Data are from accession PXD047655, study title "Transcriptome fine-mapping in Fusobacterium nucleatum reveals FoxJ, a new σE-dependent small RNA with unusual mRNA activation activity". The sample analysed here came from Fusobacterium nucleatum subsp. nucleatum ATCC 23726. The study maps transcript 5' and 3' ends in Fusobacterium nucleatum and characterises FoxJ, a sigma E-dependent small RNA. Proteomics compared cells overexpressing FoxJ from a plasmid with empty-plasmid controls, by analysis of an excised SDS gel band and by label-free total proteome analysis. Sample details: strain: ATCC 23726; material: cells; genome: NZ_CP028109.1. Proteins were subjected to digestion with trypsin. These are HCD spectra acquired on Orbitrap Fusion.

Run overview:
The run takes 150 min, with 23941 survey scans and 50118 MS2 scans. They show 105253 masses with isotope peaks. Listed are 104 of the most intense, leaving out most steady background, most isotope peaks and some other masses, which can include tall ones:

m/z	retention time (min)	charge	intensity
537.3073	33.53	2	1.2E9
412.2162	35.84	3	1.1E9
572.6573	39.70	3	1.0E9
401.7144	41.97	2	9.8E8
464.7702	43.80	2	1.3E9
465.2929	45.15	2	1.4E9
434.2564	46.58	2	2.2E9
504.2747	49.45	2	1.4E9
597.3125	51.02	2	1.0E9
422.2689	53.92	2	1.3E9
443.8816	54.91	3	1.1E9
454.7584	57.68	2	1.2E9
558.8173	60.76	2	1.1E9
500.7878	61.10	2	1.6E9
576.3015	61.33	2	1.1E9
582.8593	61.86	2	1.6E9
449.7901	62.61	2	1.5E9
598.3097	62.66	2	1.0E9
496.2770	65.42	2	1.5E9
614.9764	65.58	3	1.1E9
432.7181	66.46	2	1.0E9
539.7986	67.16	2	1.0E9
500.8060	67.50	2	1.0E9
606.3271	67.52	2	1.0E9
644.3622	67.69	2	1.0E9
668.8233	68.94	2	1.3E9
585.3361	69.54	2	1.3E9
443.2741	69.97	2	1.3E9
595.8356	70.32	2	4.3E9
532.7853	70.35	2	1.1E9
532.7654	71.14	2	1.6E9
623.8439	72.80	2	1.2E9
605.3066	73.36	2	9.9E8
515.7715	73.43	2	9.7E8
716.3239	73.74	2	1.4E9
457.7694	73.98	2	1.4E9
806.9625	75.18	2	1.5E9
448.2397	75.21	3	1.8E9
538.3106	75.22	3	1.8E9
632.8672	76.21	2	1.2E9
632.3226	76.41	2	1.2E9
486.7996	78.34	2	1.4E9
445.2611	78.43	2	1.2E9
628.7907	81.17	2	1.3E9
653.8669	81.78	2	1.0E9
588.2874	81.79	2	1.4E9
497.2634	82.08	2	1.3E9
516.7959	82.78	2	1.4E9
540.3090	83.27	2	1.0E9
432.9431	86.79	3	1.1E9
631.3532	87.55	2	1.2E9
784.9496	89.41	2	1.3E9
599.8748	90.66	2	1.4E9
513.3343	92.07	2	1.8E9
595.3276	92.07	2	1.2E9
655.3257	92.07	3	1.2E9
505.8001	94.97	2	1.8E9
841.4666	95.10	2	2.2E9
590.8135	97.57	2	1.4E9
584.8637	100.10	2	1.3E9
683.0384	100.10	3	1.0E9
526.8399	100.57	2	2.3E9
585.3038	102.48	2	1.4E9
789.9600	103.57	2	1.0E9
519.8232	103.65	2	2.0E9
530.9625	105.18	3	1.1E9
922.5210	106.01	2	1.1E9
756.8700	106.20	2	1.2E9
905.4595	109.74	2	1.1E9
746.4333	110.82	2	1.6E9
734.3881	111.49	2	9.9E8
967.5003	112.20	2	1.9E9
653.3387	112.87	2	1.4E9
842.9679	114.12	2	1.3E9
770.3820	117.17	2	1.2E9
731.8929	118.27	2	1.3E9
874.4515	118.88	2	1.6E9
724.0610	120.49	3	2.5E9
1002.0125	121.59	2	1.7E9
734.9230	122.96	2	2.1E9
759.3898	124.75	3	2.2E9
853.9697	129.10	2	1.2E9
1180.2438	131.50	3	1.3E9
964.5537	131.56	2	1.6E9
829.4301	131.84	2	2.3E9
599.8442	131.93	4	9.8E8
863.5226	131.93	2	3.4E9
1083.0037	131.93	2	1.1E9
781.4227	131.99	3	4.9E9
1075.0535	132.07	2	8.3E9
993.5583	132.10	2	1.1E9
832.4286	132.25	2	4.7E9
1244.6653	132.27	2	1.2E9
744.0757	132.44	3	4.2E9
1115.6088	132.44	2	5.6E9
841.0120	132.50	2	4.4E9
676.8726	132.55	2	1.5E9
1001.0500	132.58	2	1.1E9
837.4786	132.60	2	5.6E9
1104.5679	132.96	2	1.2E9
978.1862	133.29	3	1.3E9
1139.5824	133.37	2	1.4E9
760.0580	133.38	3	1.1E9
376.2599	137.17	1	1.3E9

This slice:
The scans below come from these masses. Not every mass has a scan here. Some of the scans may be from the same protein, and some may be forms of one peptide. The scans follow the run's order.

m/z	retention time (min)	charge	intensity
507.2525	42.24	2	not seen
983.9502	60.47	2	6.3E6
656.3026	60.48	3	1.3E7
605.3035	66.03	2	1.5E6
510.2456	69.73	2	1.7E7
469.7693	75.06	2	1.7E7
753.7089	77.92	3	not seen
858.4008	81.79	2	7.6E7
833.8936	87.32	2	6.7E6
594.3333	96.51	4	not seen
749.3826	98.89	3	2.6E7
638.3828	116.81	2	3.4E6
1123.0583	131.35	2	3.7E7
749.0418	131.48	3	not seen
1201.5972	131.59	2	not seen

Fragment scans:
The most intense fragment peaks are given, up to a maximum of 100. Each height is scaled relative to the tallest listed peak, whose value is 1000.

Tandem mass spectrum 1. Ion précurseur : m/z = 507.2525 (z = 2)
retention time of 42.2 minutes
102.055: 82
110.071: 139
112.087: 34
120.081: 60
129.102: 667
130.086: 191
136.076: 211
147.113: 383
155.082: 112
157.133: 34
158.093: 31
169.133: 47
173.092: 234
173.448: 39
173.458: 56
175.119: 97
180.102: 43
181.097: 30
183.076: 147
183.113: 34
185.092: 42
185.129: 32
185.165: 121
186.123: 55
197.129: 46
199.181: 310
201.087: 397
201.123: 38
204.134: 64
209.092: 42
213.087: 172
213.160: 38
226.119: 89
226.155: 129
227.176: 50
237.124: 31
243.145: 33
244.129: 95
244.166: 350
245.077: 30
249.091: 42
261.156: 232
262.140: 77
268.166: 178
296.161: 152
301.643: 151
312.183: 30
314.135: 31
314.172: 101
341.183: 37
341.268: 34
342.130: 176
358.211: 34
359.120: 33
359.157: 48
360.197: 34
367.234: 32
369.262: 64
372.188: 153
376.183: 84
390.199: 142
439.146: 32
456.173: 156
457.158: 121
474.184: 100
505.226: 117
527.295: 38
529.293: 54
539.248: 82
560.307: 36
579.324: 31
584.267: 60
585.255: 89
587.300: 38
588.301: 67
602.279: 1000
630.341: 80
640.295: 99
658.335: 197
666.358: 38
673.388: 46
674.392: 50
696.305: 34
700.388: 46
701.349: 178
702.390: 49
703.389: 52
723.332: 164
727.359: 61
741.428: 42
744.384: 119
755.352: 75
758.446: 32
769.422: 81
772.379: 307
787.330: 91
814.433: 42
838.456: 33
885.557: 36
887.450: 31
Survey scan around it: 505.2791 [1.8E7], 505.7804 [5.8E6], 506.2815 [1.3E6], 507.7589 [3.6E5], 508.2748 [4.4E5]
Sequence: LIM[Oxidation]TYNDK (confident)
Protein: MORN repeat protein (HMPREF0397_0397, D5RB12)
Fragment ions:
  129.10 y1-H2O+
  130.09 y1-NH3+
  136.08 immonium Y
  147.11 y1+
  199.18 a2+
  227.18 b2+
  244.13 y2-H2O+
  262.14 y2+
  359.16 y3-NH3+
  376.18 y3+
  539.25 y4+
  640.30 y5+
  723.33 y6-CH4SO+
  787.33 y6+
Likely co-fragmented peptide: EAIVPDENK, 2+, precursor 507.76. Ions: b2+ 201.09, y2+ 261.16, b3+ 314.17, y3+ 390.20, y4+ 505.23, y5+ 602.28, y6+ 701.35, y7+ 814.43

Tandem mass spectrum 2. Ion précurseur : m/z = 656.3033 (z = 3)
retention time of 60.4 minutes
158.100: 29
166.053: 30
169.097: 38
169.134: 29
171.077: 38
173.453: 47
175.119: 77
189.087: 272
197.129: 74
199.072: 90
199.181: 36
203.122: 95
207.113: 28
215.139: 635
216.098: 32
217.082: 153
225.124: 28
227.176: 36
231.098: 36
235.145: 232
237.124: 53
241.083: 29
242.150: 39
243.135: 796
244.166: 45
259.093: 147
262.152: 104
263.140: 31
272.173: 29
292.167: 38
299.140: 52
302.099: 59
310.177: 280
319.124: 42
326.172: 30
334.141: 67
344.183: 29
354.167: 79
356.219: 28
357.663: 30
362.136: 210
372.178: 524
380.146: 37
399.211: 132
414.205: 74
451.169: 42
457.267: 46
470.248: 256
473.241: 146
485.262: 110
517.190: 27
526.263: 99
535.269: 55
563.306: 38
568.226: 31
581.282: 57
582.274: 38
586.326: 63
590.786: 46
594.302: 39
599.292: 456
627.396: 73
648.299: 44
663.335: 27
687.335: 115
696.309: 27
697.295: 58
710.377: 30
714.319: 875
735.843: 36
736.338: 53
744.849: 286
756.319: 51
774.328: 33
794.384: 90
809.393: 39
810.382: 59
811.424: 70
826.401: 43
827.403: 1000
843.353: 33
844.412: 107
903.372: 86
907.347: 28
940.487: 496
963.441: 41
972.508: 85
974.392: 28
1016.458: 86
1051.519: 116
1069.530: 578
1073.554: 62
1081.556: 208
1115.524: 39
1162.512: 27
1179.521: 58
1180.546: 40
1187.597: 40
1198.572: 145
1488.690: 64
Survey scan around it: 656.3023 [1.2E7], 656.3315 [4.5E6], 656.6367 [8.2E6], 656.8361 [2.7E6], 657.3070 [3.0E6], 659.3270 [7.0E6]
Sequence: DTYVN[Deamidated]GENTKEEIYYK (probable)
Protein: MORN repeat protein (HMPREF0397_0397, D5RB12)
Fragment ions:
  189.09 a2+
  199.07 b2-H2O+
  217.08 b2+
  237.12 y3++
  292.17 y2-H2O+
  310.18 y2+
  362.14 b3-H2O+
  380.15 b3+
  473.24 y3+
  586.33 y4+
  594.30 y9++
  687.34 y11++
  735.84 y12-H2O++
  736.34 y12-NH3++
  744.85 y12++
  794.38 y13++
  826.40 y6-H2O+
  844.41 y6+
  972.51 y7+
  1073.55 y8+
  1187.60 y9+
  1488.69 y12+

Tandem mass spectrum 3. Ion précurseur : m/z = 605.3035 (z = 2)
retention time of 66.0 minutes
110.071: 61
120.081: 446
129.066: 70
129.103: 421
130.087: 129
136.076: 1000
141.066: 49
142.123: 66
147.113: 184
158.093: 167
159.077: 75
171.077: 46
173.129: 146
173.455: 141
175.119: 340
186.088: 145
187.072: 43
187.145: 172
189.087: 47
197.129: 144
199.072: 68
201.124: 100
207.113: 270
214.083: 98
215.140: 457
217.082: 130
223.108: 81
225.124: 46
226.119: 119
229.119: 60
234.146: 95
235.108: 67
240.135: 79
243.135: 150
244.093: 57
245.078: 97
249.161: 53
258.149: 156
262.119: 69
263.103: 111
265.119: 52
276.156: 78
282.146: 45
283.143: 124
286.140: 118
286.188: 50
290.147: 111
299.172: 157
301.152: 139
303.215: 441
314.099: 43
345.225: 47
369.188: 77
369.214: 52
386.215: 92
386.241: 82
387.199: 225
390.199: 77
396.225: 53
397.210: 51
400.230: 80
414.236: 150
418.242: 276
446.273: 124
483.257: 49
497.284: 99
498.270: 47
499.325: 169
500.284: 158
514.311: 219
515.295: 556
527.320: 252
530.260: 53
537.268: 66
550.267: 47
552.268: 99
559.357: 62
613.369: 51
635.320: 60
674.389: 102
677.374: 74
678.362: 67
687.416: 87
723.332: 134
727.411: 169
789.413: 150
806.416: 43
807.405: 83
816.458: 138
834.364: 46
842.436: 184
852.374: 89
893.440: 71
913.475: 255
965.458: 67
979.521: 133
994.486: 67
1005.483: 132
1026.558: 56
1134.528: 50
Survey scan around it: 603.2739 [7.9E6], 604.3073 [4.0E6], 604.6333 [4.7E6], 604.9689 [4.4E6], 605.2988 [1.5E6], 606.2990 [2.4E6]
Sequence: EILEGEFNEK via the M+2 peak (probable)
Protein: Radical SAM domain protein (HMPREF0397_0807, D5RC72)
Fragment ions:
  120.08 immonium F
  129.10 y1-H2O+
  130.09 y1-NH3+
  147.11 y1+
  215.14 a2+
  225.12 b2-H2O+
  243.14 b2+
  276.16 y2+
  390.20 y3+
  537.27 y4+
  723.33 y6+
  834.36 y7-H2O+
  852.37 y7+
  965.46 y8+

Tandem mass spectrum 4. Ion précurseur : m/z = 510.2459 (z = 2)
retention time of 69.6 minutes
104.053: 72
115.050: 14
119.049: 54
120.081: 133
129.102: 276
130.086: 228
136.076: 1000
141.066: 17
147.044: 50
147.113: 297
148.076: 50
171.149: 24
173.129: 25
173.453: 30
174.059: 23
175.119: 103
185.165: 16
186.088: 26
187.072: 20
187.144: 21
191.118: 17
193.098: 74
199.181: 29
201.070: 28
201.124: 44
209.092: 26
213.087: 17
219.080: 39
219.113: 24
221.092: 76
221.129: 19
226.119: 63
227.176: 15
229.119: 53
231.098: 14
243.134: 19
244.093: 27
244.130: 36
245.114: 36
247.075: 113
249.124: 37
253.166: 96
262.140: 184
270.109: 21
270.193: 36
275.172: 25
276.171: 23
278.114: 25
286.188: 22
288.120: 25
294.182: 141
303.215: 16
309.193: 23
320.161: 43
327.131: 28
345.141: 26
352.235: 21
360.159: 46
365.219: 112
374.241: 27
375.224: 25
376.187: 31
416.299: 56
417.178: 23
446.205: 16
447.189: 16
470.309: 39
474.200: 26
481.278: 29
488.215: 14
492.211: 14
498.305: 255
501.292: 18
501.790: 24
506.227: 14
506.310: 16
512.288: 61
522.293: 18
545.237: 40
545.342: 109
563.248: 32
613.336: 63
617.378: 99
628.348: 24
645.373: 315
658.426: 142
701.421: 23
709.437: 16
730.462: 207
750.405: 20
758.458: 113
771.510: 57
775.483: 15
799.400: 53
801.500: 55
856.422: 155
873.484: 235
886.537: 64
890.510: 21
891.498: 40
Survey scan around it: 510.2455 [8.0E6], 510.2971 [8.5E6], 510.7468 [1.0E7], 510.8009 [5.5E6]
Sequence: YGGETFAFK (confident)
Protein: Glycosyltransferase, group 2 family protein (HMPREF0397_0557, D5RBH2)
Fragment ions:
  120.08 immonium F
  129.10 y1-H2O+
  130.09 y1-NH3+
  136.08 immonium Y
  147.11 y1+
  193.10 a2+
  221.09 b2+
  244.09 GGE internal
  270.11 GET-H2O internal
  276.17 y2-H2O+
  278.11 b3+
  288.12 GET internal
  294.18 y2+
  320.16 TFA internal
  345.14 GGET internal
  365.22 y3+
  512.29 y4+
  613.34 y5+
  799.40 y7+
  856.42 y8+
Likely co-fragmented peptide: IRVEFLDK, 2+, precursor 510.30. Ions: y2+ 262.14, b2+ 270.19, y3+ 375.22, b4+ 498.31, y4+ 522.29, b5+ 645.37, y6+ 750.41, b6+ 758.46, b7+ 873.48

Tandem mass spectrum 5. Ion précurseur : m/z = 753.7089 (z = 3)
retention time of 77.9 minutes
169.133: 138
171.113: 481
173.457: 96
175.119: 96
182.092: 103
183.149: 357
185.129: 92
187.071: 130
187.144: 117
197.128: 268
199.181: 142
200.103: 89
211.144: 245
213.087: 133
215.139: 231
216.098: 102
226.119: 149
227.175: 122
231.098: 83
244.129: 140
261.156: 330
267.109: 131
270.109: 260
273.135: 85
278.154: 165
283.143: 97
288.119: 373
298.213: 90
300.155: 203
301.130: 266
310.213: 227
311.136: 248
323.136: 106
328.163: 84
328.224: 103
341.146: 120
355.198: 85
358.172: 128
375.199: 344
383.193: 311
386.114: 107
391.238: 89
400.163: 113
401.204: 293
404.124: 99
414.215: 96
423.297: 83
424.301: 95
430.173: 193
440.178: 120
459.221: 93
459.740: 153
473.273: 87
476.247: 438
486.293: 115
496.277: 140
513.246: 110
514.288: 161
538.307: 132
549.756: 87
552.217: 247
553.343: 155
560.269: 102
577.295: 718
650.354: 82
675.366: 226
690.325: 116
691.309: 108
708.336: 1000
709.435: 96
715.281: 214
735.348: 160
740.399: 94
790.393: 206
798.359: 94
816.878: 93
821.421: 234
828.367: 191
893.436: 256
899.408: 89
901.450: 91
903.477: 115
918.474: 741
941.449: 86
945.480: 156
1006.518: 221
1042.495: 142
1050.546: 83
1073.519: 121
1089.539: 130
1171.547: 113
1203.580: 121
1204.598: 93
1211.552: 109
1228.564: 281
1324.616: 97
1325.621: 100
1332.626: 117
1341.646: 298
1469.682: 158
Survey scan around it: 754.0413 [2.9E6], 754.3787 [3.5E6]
Sequence: IGETLIYHENGNPLMTTNNK (confident)
Protein: MORN repeat protein (HMPREF0397_0397, D5RB12)
Fragment ions:
  171.11 b2+
  183.15 PL-CO internal
  187.07 GE internal
  187.14 TL-CO internal
  197.13 TL-H2O internal
  199.18 LI-CO internal
  211.14 PL internal
  213.09 ET-H2O internal
  215.14 TL internal
  216.10 TN internal
  227.18 LI internal
  231.10 ET internal
  244.13 y2-NH3+
  261.16 y2+
  267.11 HE internal
  270.11 GET-H2O internal
  273.14 YH-CO internal
  288.12 GET internal
  300.16 b3+
  301.13 YH internal
  310.21 TLI-H2O internal
  328.22 TLI internal
  358.17 y3-NH3+
  375.20 y3+
  383.19 b4-H2O+
  401.20 b4+
  414.22 IYH internal
  430.17 YHE internal
  459.22 y4-NH3+
  459.74 y8++
  476.25 y4+
  486.29 a5+
  496.28 b5-H2O+
  514.29 b5+
  560.27 y5-NH3+
  577.30 y5+
  690.33 y6-H2O+
  691.31 y6-NH3+
  708.34 y6+
  735.35 y13++
  816.88 y14++
  821.42 y7+
  901.45 y8-NH3+
  918.47 y8+
  1073.52 y19++
  1089.54 y10+
  1203.58 y11+
  1324.62 b12-NH3+
  1325.62 b12-NH3+ 13C
  1332.63 y12+
  1341.65 b12+
  1469.68 y13+

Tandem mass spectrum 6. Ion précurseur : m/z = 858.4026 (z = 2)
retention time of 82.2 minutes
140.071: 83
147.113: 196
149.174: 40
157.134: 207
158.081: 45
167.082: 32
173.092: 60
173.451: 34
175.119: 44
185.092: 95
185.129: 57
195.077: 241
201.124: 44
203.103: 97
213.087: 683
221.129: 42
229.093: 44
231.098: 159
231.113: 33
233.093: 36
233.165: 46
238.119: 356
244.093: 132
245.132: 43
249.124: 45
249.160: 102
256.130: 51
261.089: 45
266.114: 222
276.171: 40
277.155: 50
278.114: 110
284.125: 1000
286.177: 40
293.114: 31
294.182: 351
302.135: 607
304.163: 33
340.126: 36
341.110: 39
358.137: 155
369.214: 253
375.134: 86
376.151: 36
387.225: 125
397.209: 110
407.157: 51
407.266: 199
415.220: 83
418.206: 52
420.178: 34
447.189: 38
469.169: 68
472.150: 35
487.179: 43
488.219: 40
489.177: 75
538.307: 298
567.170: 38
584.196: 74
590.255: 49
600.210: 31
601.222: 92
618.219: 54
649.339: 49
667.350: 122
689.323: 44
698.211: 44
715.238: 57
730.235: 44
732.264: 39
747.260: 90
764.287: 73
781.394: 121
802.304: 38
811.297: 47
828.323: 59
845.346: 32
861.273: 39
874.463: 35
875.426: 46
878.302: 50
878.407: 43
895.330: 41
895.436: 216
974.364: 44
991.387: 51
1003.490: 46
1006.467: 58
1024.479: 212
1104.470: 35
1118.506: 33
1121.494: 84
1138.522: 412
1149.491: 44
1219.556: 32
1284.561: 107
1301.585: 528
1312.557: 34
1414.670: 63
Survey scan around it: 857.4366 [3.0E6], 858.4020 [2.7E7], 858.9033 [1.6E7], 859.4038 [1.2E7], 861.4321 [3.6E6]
Sequence: ETAIYNENNEMLFK (confident)
Protein: MORN repeat protein (HMPREF0397_0397, D5RB12)
Fragment ions:
  147.11 y1+
  157.13 AI-CO internal
  173.09 TA internal
  185.13 AI internal
  203.10 a2+
  213.09 b2-H2O+
  229.09 NN internal
  231.10 b2+
  244.09 NE internal
  245.13 ML internal
  261.09 EM internal
  276.17 y2-H2O+
  277.16 y2-NH3+
  278.11 YN internal
  284.13 b3-H2O+
  286.18 TAI internal
  294.18 y2+
  302.14 b3+
  340.13 NEN-H2O internal
  358.14 NEN internal
  375.13 NEM internal
  387.23 a4+
  397.21 b4-H2O+
  407.16 YNE internal
  407.27 y3+
  415.22 b4+
  487.18 ENNE internal
  488.22 NEML internal
  489.18 NNEM internal
  538.31 y4+
  649.34 y5-H2O+
  667.35 y5+
  781.39 y6+
  878.41 y7-NH3+
  895.44 y7+
  1006.47 y8-H2O+
  1024.48 y8+
  1121.49 y9-NH3+
  1138.52 y9+
  1284.56 y10-NH3+
  1301.59 y10+
  1414.67 y11+

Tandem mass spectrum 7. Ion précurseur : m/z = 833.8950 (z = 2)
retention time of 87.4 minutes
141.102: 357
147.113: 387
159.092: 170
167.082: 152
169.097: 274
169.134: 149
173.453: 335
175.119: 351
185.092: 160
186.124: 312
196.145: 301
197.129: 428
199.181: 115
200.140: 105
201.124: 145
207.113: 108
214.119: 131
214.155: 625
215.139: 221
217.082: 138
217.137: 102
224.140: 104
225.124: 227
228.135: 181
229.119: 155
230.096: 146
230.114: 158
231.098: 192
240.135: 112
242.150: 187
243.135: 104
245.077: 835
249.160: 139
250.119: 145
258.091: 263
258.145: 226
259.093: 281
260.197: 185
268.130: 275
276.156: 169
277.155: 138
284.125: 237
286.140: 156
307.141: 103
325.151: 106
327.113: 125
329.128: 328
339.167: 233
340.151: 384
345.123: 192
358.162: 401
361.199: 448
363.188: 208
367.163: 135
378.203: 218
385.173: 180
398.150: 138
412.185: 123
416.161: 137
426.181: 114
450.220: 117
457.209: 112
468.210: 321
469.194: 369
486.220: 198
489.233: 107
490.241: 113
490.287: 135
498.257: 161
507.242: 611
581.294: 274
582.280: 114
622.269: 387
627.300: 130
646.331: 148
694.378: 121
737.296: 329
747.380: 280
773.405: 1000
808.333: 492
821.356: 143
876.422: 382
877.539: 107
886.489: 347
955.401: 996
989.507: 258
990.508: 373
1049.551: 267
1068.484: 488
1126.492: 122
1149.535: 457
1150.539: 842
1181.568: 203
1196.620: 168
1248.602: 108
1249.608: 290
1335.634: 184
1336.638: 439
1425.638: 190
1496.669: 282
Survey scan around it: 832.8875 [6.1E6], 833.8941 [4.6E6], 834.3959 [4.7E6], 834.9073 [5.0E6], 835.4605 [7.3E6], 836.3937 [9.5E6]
Sequence: QIDELIFADDGSSEK (confident)
Protein: Glycosyltransferase, group 2 family protein (HMPREF0397_0557, D5RBH2)
Fragment ions:
  147.11 y1+
  214.16 a2+
  224.14 b2-H2O+
  225.12 b2-NH3+
  242.15 b2+
  258.15 y2-H2O+
  276.16 y2+
  339.17 b3-H2O+
  340.15 b3-NH3+
  358.16 IDE internal
  363.19 y3+
  450.22 y4+
  468.21 b4-H2O+
  469.19 b4-NH3+
  486.22 b4+
  489.23 y5-H2O+
  507.24 y5+
  581.29 b5-H2O+
  582.28 b5-NH3+
  622.27 y6+
  694.38 b6-H2O+
  737.30 y7+
  808.33 y8+
  955.40 y9+
  1068.48 y10+
  1181.57 y11+
  1425.64 y13+
Likely co-fragmented peptide: APC[Carbamidomethyl]SVC[Carbamidomethyl]IETGVEWR, 2+, precursor 832.38. Ions: b2+ 169.10, y1+ 175.12, b3+ 329.13, y2+ 361.20, b4+ 416.16, y3+ 490.24, y5+ 646.33, y6+ 747.38, y7+ 876.42, y8+ 989.51, y9+ 1149.54, y10+ 1248.60, y11+ 1335.63

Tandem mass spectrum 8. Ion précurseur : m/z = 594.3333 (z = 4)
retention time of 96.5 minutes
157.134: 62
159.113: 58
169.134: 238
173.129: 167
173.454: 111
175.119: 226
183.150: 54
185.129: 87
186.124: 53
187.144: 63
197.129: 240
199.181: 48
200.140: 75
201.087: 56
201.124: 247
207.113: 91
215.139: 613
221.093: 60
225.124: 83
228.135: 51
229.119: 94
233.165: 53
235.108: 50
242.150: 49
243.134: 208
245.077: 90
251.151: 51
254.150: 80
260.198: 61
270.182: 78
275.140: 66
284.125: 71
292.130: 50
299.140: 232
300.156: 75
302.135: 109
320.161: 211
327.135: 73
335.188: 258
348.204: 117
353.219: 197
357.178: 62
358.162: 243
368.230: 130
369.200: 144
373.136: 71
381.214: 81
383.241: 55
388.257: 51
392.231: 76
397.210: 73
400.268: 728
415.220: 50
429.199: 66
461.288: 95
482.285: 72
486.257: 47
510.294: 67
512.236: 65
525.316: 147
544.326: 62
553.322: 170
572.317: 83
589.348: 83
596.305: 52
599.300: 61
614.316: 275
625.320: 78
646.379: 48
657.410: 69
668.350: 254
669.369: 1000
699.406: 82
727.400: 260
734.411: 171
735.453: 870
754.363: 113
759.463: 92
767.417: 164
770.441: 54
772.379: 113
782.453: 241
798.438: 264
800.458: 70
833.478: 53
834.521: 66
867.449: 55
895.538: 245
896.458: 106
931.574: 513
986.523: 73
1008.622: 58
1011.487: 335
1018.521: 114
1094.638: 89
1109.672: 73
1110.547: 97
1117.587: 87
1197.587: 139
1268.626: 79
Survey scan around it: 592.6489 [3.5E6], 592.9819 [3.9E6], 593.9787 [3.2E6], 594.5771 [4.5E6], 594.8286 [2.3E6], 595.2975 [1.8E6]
Sequence: unidentified
Some peaks fit a peptide that may have been co-isolated: LEDIAETILLPGDPKR, 3+, precursor 594.00. Ions: y1+ 175.12, b2+ 243.13, b3+ 358.16, y3+ 400.27, y5+ 572.32, y6+ 669.37, y7+ 782.45, y8+ 895.54, y9+ 1008.62, y10+ 1109.67

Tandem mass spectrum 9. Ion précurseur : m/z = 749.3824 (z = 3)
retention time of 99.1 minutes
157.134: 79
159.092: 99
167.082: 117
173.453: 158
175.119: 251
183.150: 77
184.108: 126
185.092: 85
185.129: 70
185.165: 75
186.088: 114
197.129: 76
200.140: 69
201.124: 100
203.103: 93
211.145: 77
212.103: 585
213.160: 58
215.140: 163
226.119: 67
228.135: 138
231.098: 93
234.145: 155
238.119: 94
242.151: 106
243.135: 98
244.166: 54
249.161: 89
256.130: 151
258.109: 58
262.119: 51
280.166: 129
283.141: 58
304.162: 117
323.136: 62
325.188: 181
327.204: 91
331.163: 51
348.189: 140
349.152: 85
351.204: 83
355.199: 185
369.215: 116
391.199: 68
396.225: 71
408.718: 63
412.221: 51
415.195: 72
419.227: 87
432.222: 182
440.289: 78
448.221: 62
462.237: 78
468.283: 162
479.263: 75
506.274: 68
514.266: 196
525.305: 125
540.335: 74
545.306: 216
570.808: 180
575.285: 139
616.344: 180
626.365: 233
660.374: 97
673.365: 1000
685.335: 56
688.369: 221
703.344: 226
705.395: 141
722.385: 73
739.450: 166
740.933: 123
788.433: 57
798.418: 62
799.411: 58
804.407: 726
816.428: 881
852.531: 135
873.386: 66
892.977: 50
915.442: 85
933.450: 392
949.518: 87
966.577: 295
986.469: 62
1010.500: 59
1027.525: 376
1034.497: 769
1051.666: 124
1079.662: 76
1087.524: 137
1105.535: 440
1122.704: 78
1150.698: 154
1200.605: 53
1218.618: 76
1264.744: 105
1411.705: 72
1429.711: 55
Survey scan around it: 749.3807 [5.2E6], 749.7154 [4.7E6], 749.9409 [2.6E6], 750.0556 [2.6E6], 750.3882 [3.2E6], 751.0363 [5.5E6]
Sequence: no peptide assigned

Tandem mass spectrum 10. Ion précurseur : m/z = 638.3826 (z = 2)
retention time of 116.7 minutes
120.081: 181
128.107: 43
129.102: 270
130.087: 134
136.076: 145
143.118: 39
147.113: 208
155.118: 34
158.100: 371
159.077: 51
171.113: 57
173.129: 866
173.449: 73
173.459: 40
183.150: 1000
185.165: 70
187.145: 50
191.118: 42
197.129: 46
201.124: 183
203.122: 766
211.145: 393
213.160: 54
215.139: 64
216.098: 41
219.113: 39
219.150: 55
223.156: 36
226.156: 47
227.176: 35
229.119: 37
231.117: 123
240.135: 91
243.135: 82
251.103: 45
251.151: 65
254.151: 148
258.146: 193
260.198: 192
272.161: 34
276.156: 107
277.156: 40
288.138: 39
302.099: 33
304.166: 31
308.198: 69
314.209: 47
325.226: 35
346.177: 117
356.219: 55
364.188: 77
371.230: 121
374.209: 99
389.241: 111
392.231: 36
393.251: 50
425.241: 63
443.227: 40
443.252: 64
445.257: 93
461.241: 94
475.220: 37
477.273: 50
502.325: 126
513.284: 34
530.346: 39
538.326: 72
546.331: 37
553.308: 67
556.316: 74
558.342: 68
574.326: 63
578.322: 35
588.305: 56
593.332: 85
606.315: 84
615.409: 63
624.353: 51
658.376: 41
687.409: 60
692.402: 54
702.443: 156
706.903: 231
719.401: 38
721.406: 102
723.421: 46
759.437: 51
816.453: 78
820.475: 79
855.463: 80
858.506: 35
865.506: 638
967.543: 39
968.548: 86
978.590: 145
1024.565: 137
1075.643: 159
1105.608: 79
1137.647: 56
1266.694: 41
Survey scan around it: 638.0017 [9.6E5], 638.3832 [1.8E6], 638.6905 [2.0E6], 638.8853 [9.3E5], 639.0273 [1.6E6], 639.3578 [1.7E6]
Sequence: TVPIYSLLELK (confident)
Protein: Radical SAM domain protein (HMPREF0397_0807, D5RC72)
Fragment ions:
  129.10 y1-H2O+
  130.09 y1-NH3+
  136.08 immonium Y
  147.11 y1+
  173.13 a2+
  201.12 b2+
  260.20 y2+
  314.21 SLL internal
  346.18 IYS-H2O internal
  356.22 LLE internal
  364.19 IYS internal
  371.23 y3-H2O+
  374.21 PIY internal
  389.24 y3+
  393.25 b4-H2O+
  443.25 SLLE internal
  461.24 PIYS internal
  477.27 IYSL internal
  502.33 y4+
  538.33 y9++
  546.33 a5+
  556.32 b5-H2O+
  574.33 b5+
  615.41 y5+
  687.41 PIYSLL internal
  702.44 y6+
  865.51 y7+
  978.59 y8+
  1075.64 y9+

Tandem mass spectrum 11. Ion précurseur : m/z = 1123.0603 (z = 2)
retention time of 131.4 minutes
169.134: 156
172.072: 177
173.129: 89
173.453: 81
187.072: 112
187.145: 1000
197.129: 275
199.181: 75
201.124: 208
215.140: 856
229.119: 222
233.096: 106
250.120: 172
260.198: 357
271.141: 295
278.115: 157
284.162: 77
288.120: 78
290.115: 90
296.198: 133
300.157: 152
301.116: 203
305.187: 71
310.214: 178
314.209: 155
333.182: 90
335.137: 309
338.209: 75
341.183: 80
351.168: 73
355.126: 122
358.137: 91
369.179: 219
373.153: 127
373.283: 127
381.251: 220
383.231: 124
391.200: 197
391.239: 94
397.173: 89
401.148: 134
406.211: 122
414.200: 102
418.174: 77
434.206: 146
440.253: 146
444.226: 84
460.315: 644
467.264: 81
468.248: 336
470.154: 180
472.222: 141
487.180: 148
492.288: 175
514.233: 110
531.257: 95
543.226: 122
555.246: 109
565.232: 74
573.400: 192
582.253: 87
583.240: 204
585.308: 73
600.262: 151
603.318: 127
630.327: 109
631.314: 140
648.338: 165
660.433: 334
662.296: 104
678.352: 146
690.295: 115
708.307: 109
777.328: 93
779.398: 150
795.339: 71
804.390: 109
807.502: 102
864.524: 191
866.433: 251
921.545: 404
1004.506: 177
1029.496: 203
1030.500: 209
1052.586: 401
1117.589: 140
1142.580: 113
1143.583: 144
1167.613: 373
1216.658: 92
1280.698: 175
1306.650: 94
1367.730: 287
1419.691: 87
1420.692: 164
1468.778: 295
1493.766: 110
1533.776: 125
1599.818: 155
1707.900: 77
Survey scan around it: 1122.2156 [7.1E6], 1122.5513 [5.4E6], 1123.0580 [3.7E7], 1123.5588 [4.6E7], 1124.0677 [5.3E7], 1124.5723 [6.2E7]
Sequence: IDANGEIINYLYSTGETMLK (confident)
Protein: MORN repeat protein (HMPREF0397_0397, D5RB12)
Fragment ions:
  201.12 a2+
  229.12 b2+
  260.20 y2+
  300.16 b3+
  391.24 y3+
  397.17 b4-NH3+
  414.20 b4+
  492.29 y4+
  582.25 b6-H2O+
  583.24 b6-NH3+
  600.26 b6+
  603.32 y5-H2O+
  678.35 y6+
  779.40 y7+
  866.43 y8+
  1029.50 y9+
  1030.50 y9+ 13C
  1142.58 y10+
  1143.58 y10+ 13C
  1419.69 y12+

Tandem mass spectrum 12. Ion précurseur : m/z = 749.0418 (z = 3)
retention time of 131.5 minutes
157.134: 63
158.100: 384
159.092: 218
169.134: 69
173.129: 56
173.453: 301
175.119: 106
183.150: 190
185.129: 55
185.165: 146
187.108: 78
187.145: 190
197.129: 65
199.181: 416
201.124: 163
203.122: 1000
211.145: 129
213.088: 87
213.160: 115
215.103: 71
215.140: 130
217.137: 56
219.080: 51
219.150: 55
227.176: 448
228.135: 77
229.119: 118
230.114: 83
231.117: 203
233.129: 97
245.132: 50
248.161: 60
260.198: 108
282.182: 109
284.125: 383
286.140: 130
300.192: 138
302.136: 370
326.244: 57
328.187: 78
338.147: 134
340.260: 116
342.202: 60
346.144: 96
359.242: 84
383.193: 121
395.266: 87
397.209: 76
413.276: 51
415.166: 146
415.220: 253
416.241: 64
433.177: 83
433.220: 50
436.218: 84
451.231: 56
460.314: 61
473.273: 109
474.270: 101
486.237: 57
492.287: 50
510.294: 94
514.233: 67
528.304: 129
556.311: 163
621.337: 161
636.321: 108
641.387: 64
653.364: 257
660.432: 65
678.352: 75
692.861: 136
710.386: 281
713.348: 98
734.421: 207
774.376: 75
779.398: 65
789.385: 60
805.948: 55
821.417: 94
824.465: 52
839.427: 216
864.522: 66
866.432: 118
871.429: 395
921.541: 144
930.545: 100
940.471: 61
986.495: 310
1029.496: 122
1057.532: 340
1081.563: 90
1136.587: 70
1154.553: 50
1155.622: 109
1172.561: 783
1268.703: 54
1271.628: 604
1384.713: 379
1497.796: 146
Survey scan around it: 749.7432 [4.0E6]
Same neutral mass as scan 11, in a different charge state and at about the same time. The peaks in common include scan 11's b2+, y2+, y4+, y6+, y7+, y8+ and y9+.
Sequence: IDANGEIINYLYSTGETMLK (probable)
Protein: MORN repeat protein (HMPREF0397_0397, D5RB12)
Fragment ions:
  201.12 a2+
  229.12 b2+
  260.20 y2+
  492.29 y4+
  678.35 y6+
  713.35 b7+
  779.40 y7+
  866.43 y8+
  940.47 b9+
  1029.50 y9+

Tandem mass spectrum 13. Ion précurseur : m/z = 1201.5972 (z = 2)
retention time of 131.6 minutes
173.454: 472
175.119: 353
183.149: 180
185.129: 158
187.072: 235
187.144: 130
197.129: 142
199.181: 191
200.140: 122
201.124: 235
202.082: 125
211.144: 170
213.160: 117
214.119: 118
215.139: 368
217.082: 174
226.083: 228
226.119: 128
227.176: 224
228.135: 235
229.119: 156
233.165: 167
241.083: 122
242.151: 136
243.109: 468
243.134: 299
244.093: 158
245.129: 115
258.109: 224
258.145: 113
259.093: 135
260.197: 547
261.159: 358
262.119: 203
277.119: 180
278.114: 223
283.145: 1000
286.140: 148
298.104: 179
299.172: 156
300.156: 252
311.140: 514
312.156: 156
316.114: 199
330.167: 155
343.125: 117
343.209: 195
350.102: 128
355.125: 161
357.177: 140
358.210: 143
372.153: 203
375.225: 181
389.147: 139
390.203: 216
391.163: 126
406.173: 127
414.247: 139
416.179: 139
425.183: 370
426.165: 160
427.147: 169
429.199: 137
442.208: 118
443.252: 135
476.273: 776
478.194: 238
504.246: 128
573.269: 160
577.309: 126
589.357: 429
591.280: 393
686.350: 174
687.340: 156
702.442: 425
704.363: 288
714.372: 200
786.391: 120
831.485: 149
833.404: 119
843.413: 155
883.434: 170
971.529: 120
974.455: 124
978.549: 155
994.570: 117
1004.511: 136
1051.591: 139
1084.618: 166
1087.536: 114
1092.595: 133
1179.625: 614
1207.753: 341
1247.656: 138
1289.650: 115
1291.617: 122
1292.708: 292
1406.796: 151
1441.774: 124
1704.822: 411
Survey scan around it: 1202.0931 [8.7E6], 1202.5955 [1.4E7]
Sequence: FYNQEGEEIISNFELITDIK (confident)
Protein: MORN repeat protein (HMPREF0397_0397, D5RB12)
Fragment ions:
  260.20 y2+
  283.15 a2+
  298.10 EGE-H2O internal
  311.14 b2+
  312.16 ITD-H2O internal
  316.11 EGE internal
  330.17 ITD internal
  372.15 NQE internal
  375.23 y3+
  390.20 FEL internal
  391.16 NFE internal
  406.17 YNQ internal
  425.18 b3+
  429.20 GEEI internal
  443.25 EIIS internal
  476.27 y4+
  478.19 SNFE internal
  504.25 NFEL internal
  589.36 y5+
  702.44 y6+
  831.49 y7+
  978.55 y8+
  1092.60 y9+
  1179.63 y10+
  1292.71 y11+

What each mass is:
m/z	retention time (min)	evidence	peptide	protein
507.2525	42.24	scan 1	LIM[Oxidation]TYNDK	MORN repeat protein (D5RB12)
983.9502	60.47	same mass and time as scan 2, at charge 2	DTYVN[Deamidated]GENTKEEIYYK	MORN repeat protein (D5RB12)
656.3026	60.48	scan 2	DTYVN[Deamidated]GENTKEEIYYK	MORN repeat protein (D5RB12)
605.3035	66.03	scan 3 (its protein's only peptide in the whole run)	EILEGEFNEK via the M+2 peak	Radical SAM domain protein (D5RC72) (rests on one peptide)
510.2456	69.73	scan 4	YGGETFAFK	Glycosyltransferase, group 2 family protein (D5RBH2)
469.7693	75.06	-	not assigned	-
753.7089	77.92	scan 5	IGETLIYHENGNPLMTTNNK	MORN repeat protein (D5RB12)
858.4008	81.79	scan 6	ETAIYNENNEMLFK	MORN repeat protein (D5RB12)
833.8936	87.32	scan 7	QIDELIFADDGSSEK	Glycosyltransferase, group 2 family protein (D5RBH2)
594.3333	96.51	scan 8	not assigned	-
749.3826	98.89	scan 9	not assigned	-
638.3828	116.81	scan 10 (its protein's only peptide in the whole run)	TVPIYSLLELK	Radical SAM domain protein (D5RC72) (rests on one peptide)
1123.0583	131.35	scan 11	IDANGEIINYLYSTGETMLK	MORN repeat protein (D5RB12)
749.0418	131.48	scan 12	IDANGEIINYLYSTGETMLK	MORN repeat protein (D5RB12)
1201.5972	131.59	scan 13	FYNQEGEEIISNFELITDIK	MORN repeat protein (D5RB12)

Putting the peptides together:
- Scans 1, 2, 5, 6, 11, 12 and 13: 6 peptides of MORN repeat protein (HMPREF0397_0397, D5RB12). These scans cover residues 77-92, 115-156, 189-208 and 254-273 of its 276 residues.
- Scans 3 and 10: 2 peptides of Radical SAM domain protein (HMPREF0397_0807, D5RC72). These scans cover residues 220-230 and 334-343 of its 348 residues.
- Scans 4 and 7: 2 peptides of Glycosyltransferase, group 2 family protein (HMPREF0397_0557, D5RBH2). These scans cover residues 31-45 and 221-229 of its 286 residues.